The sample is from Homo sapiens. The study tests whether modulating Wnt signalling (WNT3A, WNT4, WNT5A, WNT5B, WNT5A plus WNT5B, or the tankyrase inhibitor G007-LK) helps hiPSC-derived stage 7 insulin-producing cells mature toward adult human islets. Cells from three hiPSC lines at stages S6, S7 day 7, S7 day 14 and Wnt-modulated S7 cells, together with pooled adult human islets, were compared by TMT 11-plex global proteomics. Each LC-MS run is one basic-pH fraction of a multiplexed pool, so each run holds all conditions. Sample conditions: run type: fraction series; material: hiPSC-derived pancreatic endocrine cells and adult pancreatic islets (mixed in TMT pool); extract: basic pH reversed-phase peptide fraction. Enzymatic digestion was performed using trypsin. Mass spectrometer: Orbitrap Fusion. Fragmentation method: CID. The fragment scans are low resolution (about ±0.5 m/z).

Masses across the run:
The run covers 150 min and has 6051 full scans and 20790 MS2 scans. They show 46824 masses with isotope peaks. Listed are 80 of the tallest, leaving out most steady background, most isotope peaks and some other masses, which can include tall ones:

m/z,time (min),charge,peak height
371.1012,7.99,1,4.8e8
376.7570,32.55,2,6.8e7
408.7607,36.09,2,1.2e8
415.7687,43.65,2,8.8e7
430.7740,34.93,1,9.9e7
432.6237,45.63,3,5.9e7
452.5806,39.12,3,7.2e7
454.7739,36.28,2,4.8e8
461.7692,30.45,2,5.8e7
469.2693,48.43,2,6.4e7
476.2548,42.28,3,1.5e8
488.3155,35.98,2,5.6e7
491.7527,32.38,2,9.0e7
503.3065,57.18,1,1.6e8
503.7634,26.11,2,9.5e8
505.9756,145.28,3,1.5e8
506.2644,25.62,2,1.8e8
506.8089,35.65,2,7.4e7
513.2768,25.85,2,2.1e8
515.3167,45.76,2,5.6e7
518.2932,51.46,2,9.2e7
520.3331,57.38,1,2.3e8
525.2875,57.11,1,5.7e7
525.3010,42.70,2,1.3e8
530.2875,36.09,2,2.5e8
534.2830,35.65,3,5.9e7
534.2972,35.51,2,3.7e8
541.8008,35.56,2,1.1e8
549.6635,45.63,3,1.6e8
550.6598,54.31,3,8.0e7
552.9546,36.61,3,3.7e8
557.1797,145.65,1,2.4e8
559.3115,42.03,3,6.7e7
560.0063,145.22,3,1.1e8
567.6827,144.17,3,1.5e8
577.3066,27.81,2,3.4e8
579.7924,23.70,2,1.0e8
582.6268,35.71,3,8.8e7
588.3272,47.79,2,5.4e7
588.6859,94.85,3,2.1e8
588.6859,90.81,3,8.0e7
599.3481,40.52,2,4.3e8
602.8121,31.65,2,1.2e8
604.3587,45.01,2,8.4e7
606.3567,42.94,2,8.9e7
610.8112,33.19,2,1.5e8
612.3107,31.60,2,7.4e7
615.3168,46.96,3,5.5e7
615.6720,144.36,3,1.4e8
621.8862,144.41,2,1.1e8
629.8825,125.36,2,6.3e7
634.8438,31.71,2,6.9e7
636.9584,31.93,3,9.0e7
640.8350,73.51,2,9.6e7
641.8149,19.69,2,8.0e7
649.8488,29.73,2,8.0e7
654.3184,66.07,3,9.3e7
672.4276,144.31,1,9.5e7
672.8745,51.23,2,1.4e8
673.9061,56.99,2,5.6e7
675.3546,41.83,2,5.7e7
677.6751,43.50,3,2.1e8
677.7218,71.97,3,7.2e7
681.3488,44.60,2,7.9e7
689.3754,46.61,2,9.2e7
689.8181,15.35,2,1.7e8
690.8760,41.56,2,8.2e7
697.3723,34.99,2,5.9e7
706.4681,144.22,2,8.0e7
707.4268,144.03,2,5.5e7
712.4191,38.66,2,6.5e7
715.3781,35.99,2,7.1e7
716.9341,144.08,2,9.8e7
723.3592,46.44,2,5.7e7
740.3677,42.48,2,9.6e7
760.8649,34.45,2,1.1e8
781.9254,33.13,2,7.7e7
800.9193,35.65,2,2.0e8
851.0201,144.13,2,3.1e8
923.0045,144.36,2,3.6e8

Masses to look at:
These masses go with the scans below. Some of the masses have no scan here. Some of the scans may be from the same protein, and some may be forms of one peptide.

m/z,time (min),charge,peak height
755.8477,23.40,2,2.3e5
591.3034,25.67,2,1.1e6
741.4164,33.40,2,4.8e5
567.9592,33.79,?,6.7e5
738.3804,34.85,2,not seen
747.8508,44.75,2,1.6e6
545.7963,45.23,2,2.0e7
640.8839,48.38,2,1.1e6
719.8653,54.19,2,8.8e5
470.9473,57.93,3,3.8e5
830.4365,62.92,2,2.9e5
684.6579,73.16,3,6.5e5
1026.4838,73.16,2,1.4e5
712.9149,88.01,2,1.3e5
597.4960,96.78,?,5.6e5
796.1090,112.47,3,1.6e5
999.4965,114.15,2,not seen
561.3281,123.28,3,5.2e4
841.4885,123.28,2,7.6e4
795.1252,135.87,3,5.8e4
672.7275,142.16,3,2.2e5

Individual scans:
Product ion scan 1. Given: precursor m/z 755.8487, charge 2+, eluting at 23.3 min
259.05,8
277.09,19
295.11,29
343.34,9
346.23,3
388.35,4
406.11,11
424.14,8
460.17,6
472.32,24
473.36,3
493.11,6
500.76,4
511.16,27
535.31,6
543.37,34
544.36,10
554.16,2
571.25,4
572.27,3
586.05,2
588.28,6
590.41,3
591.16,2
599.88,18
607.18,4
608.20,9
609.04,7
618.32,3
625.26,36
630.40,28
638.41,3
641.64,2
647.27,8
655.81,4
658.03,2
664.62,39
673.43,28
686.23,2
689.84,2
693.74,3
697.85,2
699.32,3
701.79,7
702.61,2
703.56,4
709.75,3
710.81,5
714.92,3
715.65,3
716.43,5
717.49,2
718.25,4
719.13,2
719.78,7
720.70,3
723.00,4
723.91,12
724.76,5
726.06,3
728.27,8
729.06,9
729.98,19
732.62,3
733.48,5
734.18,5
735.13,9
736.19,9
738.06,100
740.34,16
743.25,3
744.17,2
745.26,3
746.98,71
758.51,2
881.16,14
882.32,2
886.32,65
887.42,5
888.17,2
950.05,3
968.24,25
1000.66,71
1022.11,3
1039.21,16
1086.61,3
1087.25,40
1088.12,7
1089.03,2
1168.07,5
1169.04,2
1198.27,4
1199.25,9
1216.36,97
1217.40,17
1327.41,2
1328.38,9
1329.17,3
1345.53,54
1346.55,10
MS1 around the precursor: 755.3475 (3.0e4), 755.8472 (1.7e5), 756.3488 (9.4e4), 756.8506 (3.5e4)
Assignment: [TMT6plex]-LEASQQNSEEM[Oxidation] (confident)
Protein: B-cell CLL/lymphoma 7 protein family member A (BCL7A, Q4VC05)
Fragment annotation:
277.09 → y2-H2O
295.11 → y2
343.34 → b1
406.11 → y3-H2O
424.14 → y3
472.32 → b2
473.36 → b2 iso1
493.11 → y4-H2O
511.16 → y4
543.37 → b3
544.36 → b3 iso1
607.18 → y5-H2O
608.20 → y5-NH3
625.26 → y5
630.40 → b4
735.13 → y6-H2O
736.19 → y6-NH3
740.34 → b5-H2O
746.98 → precursor-H2O^2
758.51 → b5
881.16 → y7
882.32 → y7 iso1
886.32 → b6
887.42 → b6 iso1
968.24 → y8
1000.66 → b7
1039.21 → y9
1087.25 → b8
1088.12 → b8 iso1
1216.36 → b9
1217.40 → b9 iso1
1345.53 → b10
1346.55 → b10 iso1

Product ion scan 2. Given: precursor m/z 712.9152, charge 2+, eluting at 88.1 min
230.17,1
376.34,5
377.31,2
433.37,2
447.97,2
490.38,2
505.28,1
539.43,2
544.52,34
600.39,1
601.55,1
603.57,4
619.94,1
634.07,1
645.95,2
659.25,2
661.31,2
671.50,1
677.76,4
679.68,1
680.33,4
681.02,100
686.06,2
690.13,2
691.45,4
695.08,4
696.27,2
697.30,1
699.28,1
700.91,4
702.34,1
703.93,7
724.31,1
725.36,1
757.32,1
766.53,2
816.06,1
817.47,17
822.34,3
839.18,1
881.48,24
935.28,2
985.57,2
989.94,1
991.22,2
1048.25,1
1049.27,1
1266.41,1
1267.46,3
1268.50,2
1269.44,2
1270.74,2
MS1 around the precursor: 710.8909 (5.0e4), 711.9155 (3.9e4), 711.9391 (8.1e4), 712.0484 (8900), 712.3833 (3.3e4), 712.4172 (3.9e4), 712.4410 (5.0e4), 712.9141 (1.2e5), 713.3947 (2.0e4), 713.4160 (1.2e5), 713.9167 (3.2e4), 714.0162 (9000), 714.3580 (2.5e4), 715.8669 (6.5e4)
Assignment: [TMT6plex]-M[Oxidation]LIYDPAK[TMT6plex] (confident)
Protein: Cyclin-dependent kinase 1 (CDK1, P06493)
Fragment annotation:
376.34 → y1
544.52 → y3
603.57 → b3
703.93 → precursor-H2O^2
822.34 → y5
881.48 → b5

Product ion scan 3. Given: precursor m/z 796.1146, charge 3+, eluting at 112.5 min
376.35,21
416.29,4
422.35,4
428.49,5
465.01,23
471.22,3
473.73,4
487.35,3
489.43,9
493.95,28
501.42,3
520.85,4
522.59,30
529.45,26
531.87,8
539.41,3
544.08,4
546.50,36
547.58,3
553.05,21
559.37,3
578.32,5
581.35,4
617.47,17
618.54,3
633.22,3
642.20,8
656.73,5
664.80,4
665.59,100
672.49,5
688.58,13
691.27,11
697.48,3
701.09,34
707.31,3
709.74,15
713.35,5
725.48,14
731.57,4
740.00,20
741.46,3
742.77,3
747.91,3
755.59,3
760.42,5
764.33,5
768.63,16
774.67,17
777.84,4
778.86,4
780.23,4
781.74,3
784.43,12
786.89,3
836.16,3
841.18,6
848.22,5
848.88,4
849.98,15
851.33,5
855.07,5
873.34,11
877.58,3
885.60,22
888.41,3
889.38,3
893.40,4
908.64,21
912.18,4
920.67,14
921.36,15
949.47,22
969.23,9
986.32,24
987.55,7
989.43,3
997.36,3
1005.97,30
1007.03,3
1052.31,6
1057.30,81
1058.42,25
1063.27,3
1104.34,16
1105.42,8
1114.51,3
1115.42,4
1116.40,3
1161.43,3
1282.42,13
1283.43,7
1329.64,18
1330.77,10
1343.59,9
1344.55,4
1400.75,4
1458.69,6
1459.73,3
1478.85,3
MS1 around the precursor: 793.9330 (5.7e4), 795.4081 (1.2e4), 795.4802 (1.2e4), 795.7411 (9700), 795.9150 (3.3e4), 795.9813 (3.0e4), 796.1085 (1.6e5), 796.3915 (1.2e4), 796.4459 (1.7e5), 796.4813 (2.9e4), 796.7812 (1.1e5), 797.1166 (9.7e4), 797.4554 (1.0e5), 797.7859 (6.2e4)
Assignment: [TMT6plex]-GEAGQSNIAPQPVGYAAGLK[TMT6plex] (probable)
Protein: Protein PRRC1 (PRRC1, Q96M27)
Fragment annotation:
376.35 → y1
416.29 → b2
487.35 → b3
489.43 → y2
529.45 → b9^2 or y3-NH3
546.50 → y3
547.58 → y3 iso1
553.05 → y9^2
617.47 → y4
618.54 → y4 iso1
642.20 → b11^2
665.59 → y11^2
672.49 → b5
688.58 → y5
701.09 → y12^2
740.00 → b13^2
768.63 → b14^2
849.98 → b15^2
873.34 → b7
885.60 → b16^2
908.64 → y7
949.47 → b18^2
986.32 → b8 or y18^2
1005.97 → b19^2
1057.30 → b9
1058.42 → b9 iso1
1282.42 → b11
1283.43 → b11 iso1
1329.64 → y11
1330.77 → y11 iso1
1400.75 → y12
1478.85 → b13

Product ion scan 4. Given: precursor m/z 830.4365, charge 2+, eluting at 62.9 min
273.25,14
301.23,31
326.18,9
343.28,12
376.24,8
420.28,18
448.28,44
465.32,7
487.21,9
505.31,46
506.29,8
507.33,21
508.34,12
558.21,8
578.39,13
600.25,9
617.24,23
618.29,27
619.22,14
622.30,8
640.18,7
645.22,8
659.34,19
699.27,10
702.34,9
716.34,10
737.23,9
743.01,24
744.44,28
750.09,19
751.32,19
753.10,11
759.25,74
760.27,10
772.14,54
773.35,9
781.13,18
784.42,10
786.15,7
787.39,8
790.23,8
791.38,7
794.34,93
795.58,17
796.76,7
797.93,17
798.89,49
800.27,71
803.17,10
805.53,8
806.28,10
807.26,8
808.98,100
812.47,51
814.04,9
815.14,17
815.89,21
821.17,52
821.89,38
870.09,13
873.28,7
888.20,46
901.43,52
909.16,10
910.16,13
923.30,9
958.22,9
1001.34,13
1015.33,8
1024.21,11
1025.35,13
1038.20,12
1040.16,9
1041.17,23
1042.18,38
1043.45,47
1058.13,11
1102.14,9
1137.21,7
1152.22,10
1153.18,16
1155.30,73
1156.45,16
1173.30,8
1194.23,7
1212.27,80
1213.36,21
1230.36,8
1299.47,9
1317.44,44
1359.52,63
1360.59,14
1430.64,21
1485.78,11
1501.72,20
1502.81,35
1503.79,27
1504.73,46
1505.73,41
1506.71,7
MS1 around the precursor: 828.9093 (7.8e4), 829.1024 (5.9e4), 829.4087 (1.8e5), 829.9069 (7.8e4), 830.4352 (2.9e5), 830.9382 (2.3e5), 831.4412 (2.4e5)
Assignment: [TMT6plex]-AFGPGLQ[Deamidated]GGSAGSPAR (confident)
Protein: Filamin-A (FLNA, P21333)
Fragment annotation:
273.25 → a1
301.23 → b1
420.28 → a2
448.28 → b2
487.21 → y5 or b3-H2O
505.31 → b3
506.29 → b3 iso1
558.21 → y6
578.39 → y13^2
645.22 → y7
659.34 → b5
702.34 → y8
744.44 → a6
759.25 → y9
760.27 → y9 iso1
772.14 → b6
821.17 → precursor-H2O^2
873.28 → a7
888.20 → y10
901.43 → b7
958.22 → b8
1001.34 → y11
1015.33 → b9
1155.30 → y13
1173.30 → b11
1212.27 → y14
1213.36 → y14 iso1
1230.36 → b12
1299.47 → b13-H2O
1317.44 → b13
1359.52 → y15
1360.59 → y15 iso1
1485.78 → b15

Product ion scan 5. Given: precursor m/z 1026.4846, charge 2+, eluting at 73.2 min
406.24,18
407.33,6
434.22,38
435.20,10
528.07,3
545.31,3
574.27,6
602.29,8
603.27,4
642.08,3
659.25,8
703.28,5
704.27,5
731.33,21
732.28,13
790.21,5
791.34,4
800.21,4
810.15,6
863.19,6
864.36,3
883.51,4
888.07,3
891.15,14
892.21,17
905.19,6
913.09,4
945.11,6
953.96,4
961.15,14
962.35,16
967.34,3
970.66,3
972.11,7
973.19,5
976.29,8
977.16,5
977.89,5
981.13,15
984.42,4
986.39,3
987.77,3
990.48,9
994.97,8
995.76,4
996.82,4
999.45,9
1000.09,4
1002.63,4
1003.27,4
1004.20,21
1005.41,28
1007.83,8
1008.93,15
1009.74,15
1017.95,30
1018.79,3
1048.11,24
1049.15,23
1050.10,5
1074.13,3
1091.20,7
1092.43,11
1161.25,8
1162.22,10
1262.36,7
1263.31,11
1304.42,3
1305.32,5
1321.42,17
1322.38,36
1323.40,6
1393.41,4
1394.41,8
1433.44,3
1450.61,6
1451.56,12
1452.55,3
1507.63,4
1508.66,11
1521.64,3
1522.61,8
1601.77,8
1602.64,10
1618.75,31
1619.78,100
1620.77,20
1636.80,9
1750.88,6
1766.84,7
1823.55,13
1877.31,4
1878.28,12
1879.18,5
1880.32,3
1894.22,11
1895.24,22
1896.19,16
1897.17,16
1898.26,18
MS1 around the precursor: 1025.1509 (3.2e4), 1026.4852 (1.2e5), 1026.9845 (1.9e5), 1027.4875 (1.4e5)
Assignment: [TMT6plex]-GFPAEC[Carbamidomethyl]ISGNMNQNQR (confident)
Protein: Probable ATP-dependent RNA helicase DDX20 (DDX20, Q9UHI6)
Fragment annotation:
406.24 → a2
434.22 → b2
435.20 → b2 iso1
528.07 → y4-NH3
574.27 → a4
602.29 → b4
603.27 → b4 iso1
642.08 → y5-NH3
659.25 → y5
703.28 → a5
731.33 → b5
790.21 → y6
863.19 → a6
891.15 → b6
961.15 → y8
976.29 → a7
986.39 → b7-H2O
1004.20 → b7
1048.11 → y9
1091.20 → b8
1161.25 → y10
1262.36 → b10
1304.42 → y11-NH3
1321.42 → y11
1393.41 → b11
1433.44 → y12-NH3
1450.61 → y12
1507.63 → b12
1521.64 → y13
1618.75 → y14

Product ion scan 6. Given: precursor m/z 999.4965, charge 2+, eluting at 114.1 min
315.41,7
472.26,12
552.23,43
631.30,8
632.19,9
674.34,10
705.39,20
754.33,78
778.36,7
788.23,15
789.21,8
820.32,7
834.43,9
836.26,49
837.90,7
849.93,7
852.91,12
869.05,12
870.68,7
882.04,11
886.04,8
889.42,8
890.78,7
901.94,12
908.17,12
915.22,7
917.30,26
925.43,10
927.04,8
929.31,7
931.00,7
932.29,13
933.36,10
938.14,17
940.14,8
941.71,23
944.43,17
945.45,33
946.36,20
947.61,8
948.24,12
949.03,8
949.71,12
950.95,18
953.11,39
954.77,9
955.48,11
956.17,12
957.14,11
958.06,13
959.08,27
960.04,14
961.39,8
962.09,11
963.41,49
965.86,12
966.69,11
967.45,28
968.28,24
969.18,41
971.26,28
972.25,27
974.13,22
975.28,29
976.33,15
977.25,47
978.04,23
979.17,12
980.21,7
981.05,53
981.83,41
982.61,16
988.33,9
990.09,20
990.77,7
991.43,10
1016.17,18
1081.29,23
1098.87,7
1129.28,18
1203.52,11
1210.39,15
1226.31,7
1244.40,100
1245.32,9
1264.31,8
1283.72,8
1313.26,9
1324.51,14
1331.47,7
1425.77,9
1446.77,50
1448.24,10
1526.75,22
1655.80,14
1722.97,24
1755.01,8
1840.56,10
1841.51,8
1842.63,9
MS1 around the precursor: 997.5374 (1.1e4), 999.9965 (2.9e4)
Assignment: [TMT6plex]-LETTNEVIDSDFETR (confident)
Protein: C-type lectin domain family 18 member A (CLEC18A, A5D8T8) (or a close relative)
Fragment annotation:
315.41 → a1
472.26 → b2
552.23 → y4
674.34 → b4
754.33 → y6
788.23 → b5
789.21 → b5 iso1
889.42 → a6
917.30 → b6
1081.29 → y9
1210.39 → y10
1244.40 → b9
1245.32 → b9 iso1
1324.51 → y11
1331.47 → b10
1425.77 → y12
1446.77 → b11
1526.75 → y13
1655.80 → y14
1722.97 → b13

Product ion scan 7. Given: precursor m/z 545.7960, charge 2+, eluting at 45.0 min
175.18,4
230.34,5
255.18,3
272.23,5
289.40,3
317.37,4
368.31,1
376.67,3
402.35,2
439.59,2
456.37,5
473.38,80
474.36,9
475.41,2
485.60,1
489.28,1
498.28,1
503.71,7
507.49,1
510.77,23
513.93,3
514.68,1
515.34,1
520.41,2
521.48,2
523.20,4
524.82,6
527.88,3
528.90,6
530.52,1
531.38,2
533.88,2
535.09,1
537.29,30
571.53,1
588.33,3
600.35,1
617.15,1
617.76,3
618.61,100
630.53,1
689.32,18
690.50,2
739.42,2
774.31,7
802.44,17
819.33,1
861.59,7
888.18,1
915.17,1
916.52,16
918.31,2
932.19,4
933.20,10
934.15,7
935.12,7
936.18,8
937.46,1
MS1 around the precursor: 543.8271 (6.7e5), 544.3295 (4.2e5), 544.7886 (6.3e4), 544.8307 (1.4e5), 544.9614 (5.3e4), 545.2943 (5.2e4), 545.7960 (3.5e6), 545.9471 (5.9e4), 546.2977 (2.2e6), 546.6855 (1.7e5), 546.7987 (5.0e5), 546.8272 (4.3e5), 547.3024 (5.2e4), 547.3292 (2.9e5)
Assignment: [TMT6plex]-SWDAINR (confident)
Protein: Lysosomal Pro-X carboxypeptidase (PRCP, P42785)
Fragment annotation:
175.18 → y1
272.23 → y2-NH3
317.37 → b1
456.37 → y4-NH3
473.38 → y4
474.36 → y4 iso1
588.33 → y5
618.61 → b3
689.32 → b4
690.50 → b4 iso1
802.44 → b5
916.52 → b6

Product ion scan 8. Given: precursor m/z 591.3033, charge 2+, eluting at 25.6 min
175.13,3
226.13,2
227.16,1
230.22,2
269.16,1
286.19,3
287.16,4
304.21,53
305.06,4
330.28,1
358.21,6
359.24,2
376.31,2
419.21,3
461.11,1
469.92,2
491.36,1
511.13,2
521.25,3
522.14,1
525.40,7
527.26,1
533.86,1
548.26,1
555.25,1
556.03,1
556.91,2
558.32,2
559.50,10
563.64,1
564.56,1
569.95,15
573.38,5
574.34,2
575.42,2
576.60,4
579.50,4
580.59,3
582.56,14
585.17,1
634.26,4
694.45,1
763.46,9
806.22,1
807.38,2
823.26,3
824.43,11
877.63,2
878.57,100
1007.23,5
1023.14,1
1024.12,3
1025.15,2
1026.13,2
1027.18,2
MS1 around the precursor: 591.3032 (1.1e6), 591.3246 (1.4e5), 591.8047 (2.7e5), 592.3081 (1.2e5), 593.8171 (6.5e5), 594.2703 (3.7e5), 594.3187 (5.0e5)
Assignment: [TMT6plex]-QYLEDER (confident)
Protein: CUE domain-containing protein 1 (CUEDC1, Q9NWM3)
Fragment annotation:
175.13 → y1
286.19 → y2-H2O
287.16 → y2-NH3
304.21 → y2
358.21 → b1
359.24 → b1 iso1
419.21 → y3
521.25 → b2
522.14 → b2 iso1
582.56 → precursor-H2O^2
634.26 → b3
763.46 → b4
824.43 → y6
878.57 → b5

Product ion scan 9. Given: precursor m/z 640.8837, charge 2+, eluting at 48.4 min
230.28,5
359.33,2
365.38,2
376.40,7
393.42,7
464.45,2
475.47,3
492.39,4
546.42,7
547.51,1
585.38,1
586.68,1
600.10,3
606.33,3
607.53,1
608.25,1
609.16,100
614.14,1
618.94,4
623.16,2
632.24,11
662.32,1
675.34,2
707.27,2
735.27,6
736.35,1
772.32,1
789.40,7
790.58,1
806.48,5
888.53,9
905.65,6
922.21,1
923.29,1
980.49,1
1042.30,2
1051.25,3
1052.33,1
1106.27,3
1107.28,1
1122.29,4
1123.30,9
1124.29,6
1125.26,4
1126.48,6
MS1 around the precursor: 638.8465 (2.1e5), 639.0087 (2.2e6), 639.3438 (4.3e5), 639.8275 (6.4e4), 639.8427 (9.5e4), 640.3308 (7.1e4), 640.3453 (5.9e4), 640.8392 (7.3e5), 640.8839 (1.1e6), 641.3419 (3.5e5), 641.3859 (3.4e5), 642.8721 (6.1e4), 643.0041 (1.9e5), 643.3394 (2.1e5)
Assignment: [TMT6plex]-YVNEAVK[TMT6plex] (confident)
Protein: Rho guanine nucleotide exchange factor 11 (ARHGEF11, O15085)
Fragment annotation:
365.38 → a1
376.40 → y1
393.42 → b1
475.47 → y2
492.39 → b2
546.42 → y3
547.51 → y3 iso1
606.33 → b3
607.53 → b3 iso1
632.24 → precursor-H2O^2
675.34 → y4
735.27 → b4
736.35 → b4 iso1
806.48 → b5
888.53 → y6 or b6-NH3
905.65 → b6

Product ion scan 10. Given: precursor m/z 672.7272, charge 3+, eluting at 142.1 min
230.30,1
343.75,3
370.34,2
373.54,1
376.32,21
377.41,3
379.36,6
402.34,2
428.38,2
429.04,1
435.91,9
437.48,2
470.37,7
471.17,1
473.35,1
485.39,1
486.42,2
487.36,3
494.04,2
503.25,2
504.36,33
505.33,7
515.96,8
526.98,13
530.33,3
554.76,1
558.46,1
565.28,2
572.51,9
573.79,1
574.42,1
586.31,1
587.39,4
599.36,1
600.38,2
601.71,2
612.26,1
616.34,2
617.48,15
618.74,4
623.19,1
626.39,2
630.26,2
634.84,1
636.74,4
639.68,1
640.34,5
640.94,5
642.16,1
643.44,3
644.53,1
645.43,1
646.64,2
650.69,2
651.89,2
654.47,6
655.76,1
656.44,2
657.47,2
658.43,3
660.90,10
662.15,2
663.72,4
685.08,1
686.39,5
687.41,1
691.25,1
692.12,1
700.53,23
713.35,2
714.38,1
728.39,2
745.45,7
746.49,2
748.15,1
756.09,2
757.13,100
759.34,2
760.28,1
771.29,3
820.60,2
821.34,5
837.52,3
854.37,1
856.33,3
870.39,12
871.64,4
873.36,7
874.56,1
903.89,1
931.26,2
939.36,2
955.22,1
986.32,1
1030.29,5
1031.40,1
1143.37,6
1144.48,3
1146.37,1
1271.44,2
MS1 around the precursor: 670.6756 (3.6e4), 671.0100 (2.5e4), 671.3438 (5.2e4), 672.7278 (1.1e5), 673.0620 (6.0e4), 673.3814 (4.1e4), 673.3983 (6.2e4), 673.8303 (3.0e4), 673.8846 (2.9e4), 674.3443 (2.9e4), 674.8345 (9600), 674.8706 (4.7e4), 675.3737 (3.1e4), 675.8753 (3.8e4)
Assignment: [TMT6plex]-SAAQVALC[Carbamidomethyl]IQQLQK[TMT6plex] (confident)
Protein: Bromodomain adjacent to zinc finger domain protein 2B (BAZ2B, Q9UIF8)
Fragment annotation:
376.32 → y1
377.41 → y1 iso1
435.91 → b7^2
437.48 → y5^2
487.36 → y2-NH3
504.36 → y2
505.33 → y2 iso1
515.96 → b8^2
572.51 → b9^2
587.39 → b4
617.48 → y3
658.43 → a5
686.39 → b5
687.41 → b5 iso1
700.53 → b11^2
745.45 → y4
746.49 → y4 iso1
757.13 → b12^2
870.39 → b7

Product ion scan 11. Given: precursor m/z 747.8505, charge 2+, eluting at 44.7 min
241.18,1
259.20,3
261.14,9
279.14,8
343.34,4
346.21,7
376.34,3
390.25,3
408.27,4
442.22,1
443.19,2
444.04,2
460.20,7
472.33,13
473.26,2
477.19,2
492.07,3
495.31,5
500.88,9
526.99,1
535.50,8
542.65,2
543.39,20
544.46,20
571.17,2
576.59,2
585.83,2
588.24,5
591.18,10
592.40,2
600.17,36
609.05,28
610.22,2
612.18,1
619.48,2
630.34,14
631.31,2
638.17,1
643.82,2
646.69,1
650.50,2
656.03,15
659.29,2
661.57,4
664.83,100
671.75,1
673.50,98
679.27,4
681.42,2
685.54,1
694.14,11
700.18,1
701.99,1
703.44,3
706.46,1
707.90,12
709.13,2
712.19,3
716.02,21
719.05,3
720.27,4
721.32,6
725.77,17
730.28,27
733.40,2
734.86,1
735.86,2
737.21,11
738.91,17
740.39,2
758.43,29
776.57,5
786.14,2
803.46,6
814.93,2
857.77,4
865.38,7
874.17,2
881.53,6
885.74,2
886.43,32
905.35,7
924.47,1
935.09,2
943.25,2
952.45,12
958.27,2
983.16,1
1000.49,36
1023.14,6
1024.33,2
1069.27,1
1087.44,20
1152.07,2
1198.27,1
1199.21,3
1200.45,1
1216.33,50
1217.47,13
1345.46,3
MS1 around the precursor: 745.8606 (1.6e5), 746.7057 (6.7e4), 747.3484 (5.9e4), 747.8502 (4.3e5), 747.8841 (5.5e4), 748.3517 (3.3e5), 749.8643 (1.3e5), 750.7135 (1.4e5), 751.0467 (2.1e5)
Compared with scan 1, the neutral mass is about 16.00 Da lighter. Shared peaks include scan 1's b3, b4, b5, b6, b7, b8, b9 and b10. Shifted by that mass: scan 1's y2 to 279.14, y3 to 408.27, y4 to 495.31, y5 to 609.05, y7 to 865.38.
Assignment: [TMT6plex]-LEASQQNSEEM (confident)
Protein: B-cell CLL/lymphoma 7 protein family member A (BCL7A, Q4VC05)
Fragment annotation:
261.14 → y2-H2O
279.14 → y2
343.34 → b1
390.25 → y3-H2O
408.27 → y3
472.33 → b2
473.26 → b2 iso1
495.31 → y4
543.39 → b3
591.18 → y5-H2O
609.05 → y5
610.22 → y5 iso1
630.34 → b4
631.31 → b4 iso1
720.27 → y6-NH3
737.21 → y6
738.91 → precursor-H2O^2
758.43 → b5
865.38 → y7
886.43 → b6
952.45 → y8
1000.49 → b7
1087.44 → b8
1216.33 → b9
1217.47 → b9 iso1
1345.46 → b10

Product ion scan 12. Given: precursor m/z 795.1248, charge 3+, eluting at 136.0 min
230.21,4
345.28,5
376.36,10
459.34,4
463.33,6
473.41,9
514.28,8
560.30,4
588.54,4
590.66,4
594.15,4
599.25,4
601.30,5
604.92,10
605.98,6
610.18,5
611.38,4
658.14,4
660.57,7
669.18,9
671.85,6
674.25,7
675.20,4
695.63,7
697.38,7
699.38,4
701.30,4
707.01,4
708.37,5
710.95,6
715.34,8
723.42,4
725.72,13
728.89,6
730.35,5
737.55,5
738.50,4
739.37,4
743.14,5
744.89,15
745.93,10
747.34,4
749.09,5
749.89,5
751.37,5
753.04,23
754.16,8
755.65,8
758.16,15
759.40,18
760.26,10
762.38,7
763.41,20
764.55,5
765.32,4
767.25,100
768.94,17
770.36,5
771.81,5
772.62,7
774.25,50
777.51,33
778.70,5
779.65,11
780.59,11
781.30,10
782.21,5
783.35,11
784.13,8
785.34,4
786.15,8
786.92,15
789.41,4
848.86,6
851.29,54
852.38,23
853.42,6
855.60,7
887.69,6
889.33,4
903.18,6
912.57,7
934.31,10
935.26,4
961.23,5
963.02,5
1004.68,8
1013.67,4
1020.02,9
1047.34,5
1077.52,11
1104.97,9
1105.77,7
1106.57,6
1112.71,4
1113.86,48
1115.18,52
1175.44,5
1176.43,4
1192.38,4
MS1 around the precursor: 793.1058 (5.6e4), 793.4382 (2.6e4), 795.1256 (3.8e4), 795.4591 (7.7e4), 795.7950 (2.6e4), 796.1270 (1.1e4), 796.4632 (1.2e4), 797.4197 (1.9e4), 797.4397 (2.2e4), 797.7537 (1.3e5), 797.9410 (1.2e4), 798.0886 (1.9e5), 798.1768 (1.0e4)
Assignment: [TMT6plex]-DNTNLFLQK[TMT6plex]PGSFSK[TMT6plex] (confident)
Protein: Bromodomain adjacent to zinc finger domain protein 2B (BAZ2B, Q9UIF8)
Fragment annotation:
376.36 → y1
604.92 → y7^2
610.18 → y3
669.18 → y8^2
674.25 → b4
675.20 → b4 iso1
697.38 → y4
725.72 → y9^2
767.25 → b9^2
851.29 → y6
852.38 → y6 iso1
912.57 → y12^2
934.31 → b6
935.26 → b6 iso1
963.02 → y13^2
1020.02 → y14^2
1047.34 → b7
1175.44 → b8
1176.43 → b8 iso1

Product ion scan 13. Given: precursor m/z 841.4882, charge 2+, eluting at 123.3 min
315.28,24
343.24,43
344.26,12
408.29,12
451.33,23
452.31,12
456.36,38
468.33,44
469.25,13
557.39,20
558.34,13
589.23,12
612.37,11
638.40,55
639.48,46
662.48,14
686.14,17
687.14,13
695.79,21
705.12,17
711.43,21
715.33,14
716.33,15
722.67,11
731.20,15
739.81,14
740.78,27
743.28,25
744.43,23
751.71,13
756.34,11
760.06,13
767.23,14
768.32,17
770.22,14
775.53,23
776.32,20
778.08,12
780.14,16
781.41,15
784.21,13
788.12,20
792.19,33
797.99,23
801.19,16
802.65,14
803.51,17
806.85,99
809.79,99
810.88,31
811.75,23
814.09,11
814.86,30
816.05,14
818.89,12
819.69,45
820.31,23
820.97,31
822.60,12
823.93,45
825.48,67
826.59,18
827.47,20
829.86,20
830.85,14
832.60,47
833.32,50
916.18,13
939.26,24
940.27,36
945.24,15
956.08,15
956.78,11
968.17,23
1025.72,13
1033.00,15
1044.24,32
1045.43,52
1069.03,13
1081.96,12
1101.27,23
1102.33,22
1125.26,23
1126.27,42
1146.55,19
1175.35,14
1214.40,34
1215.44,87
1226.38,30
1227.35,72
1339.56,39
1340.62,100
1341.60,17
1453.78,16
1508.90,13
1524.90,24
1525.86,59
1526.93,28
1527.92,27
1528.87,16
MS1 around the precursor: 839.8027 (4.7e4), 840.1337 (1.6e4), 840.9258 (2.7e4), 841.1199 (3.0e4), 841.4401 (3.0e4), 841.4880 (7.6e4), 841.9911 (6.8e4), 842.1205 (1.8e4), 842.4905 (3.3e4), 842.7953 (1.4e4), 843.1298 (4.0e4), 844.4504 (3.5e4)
Assignment: [TMT6plex]-ILTGETAEGLPPVR (confident)
Protein: Sodium-independent sulfate anion transporter (SLC26A11, Q86WA9)
Fragment annotation:
315.28 → a1
343.24 → b1
451.33 → y4-NH3
456.36 → b2
468.33 → y4
469.25 → y4 iso1
557.39 → b3
638.40 → y6
743.28 → b5
832.60 → precursor-H2O^2
833.32 → precursor-NH3^2
1226.38 → y12
1339.56 → y13

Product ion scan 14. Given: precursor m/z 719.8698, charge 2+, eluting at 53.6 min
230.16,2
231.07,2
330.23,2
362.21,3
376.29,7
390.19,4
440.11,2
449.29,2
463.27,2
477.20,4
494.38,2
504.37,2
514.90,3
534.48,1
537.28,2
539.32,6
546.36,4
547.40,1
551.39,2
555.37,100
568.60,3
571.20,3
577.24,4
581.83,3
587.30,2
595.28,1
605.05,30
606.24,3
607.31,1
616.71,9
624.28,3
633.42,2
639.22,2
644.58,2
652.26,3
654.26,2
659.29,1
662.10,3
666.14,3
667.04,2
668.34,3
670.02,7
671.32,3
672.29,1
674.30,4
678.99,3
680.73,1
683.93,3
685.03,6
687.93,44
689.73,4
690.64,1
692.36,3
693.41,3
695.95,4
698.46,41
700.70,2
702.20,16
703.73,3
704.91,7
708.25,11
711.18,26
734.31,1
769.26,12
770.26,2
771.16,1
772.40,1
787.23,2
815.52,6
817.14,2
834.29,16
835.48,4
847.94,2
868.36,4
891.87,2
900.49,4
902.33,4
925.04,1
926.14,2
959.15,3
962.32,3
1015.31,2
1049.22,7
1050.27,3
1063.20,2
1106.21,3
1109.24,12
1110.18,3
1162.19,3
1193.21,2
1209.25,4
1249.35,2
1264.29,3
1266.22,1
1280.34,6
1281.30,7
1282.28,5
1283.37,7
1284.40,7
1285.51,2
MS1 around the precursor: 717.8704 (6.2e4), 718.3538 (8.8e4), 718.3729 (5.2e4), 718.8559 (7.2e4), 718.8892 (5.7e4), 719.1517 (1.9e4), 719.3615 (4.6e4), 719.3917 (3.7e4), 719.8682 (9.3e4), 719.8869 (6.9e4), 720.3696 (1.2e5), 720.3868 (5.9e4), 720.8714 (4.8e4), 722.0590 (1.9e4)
Assignment: [TMT6plex]-C[Carbamidomethyl]SQPLSGFSAR (confident)
Protein: Phosphatidylinositol-3,5-bisphosphate 3-phosphatase MTMR6 (MTMR6, Q9Y217)
Fragment annotation:
362.21 → a1
390.19 → b1
477.20 → b2
537.28 → y5
577.24 → a3
587.30 → b3-H2O
605.05 → b3
624.28 → y6
674.30 → a4
702.20 → b4
834.29 → y8
835.48 → y8 iso1
902.33 → b6
962.32 → y9

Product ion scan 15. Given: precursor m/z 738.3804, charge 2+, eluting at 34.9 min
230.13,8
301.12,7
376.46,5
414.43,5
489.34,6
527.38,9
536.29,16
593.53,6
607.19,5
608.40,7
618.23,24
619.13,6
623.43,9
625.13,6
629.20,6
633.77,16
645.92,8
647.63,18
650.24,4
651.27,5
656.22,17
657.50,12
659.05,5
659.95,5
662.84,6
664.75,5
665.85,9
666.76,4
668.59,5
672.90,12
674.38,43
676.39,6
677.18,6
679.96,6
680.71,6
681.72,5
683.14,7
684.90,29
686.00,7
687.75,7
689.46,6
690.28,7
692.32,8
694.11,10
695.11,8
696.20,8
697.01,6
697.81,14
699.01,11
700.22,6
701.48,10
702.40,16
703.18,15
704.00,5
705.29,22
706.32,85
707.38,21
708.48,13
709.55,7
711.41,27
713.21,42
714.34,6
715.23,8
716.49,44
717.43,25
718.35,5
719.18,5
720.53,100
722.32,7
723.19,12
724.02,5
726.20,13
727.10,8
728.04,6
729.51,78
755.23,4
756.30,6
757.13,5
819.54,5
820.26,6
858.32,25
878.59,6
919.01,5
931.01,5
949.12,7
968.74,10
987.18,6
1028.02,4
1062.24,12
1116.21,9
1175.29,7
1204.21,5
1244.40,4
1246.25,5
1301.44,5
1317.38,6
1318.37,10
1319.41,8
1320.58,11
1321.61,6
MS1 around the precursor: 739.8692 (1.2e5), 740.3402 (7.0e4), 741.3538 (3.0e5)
Assignment: [TMT6plex]-AIIESDQ[Deamidated]EQGR (probable)
Protein: Secernin-1 (SCRN1, Q12765)
Fragment annotation:
301.12 → b1
527.38 → b3
618.23 → y5
619.13 → y5 iso1
656.22 → b4
729.51 → precursor-H2O^2
820.26 → y7
858.32 → b6
949.12 → y8
1062.24 → y9
1116.21 → b8
1175.29 → y10
1244.40 → b9
1301.44 → b10

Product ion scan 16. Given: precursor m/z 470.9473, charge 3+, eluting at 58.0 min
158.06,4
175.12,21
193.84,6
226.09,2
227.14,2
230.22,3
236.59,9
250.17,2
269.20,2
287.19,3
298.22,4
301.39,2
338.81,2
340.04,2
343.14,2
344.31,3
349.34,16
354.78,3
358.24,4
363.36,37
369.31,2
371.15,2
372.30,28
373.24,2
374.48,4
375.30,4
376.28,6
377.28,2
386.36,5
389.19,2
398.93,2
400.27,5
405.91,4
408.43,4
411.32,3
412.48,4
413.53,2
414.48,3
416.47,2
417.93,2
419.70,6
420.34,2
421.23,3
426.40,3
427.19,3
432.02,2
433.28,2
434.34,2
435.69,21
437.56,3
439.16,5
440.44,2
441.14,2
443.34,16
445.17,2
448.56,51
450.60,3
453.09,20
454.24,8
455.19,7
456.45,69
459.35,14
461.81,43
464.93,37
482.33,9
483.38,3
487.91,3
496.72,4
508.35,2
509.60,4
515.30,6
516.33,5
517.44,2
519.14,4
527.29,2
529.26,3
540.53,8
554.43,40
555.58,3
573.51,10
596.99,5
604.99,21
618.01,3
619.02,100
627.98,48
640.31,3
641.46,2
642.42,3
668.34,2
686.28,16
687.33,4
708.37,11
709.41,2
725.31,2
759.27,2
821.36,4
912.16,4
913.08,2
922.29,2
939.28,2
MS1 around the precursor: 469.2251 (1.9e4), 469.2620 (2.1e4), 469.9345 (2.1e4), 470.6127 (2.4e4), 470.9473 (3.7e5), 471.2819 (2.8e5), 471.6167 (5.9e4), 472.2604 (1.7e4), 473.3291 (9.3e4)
Assignment: [TMT6plex]-RLPELTPAER (confident)
Protein: Galactose-1-phosphate uridylyltransferase (GALT, P07902)
Fragment annotation:
175.12 → y1
236.59 → y4^2
363.36 → b4^2
375.30 → y3
386.36 → b1
456.45 → y8^2
464.93 → precursor-H2O^3
482.33 → b2-NH3
483.38 → b2-NH3 iso1
554.43 → b8^2
573.51 → y5
619.02 → b9^2
686.28 → y6
687.33 → y6 iso1
708.37 → b4-NH3
709.41 → b4-NH3 iso1

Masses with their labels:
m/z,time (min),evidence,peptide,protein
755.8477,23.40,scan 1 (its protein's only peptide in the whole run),[TMT6plex]-LEASQQNSEEM[Oxidation],BCL7A (rests on one peptide)
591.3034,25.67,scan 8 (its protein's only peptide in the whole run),[TMT6plex]-QYLEDER,CUEDC1 (rests on one peptide)
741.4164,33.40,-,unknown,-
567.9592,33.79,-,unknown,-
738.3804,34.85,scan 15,[TMT6plex]-AIIESDQ[Deamidated]EQGR,SCRN1
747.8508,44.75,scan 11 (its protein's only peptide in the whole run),[TMT6plex]-LEASQQNSEEM,BCL7A (rests on one peptide)
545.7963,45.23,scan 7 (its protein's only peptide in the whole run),[TMT6plex]-SWDAINR,PRCP (rests on one peptide)
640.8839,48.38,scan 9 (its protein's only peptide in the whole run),[TMT6plex]-YVNEAVK[TMT6plex],ARHGEF11 (rests on one peptide)
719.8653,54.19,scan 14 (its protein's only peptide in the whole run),[TMT6plex]-C[Carbamidomethyl]SQPLSGFSAR,MTMR6 (rests on one peptide)
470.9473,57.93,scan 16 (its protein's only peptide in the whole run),[TMT6plex]-RLPELTPAER,GALT (rests on one peptide)
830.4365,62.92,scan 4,[TMT6plex]-AFGPGLQ[Deamidated]GGSAGSPAR,FLNA
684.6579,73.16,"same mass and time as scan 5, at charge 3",[TMT6plex]-GFPAEC[Carbamidomethyl]ISGNMNQNQR,DDX20
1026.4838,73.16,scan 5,[TMT6plex]-GFPAEC[Carbamidomethyl]ISGNMNQNQR,DDX20
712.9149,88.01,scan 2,[TMT6plex]-M[Oxidation]LIYDPAK[TMT6plex],CDK1
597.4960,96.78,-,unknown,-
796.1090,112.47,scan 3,[TMT6plex]-GEAGQSNIAPQPVGYAAGLK[TMT6plex],PRRC1
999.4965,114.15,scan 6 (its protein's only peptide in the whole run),[TMT6plex]-LETTNEVIDSDFETR,CLEC18A (or a close relative) (rests on one peptide)
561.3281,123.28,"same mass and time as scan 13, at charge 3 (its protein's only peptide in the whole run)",[TMT6plex]-ILTGETAEGLPPVR,SLC26A11 (rests on one peptide)
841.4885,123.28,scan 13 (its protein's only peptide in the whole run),[TMT6plex]-ILTGETAEGLPPVR,SLC26A11 (rests on one peptide)
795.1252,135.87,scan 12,[TMT6plex]-DNTNLFLQK[TMT6plex]PGSFSK[TMT6plex],BAZ2B
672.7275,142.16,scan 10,[TMT6plex]-SAAQVALC[Carbamidomethyl]IQQLQK[TMT6plex],BAZ2B

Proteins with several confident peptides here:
- Scans 10 and 12: 2 peptides of Bromodomain adjacent to zinc finger domain protein 2B (BAZ2B, Q9UIF8). These scans cover residues 1454-1468 and 1908-1921 of its 2168 residues.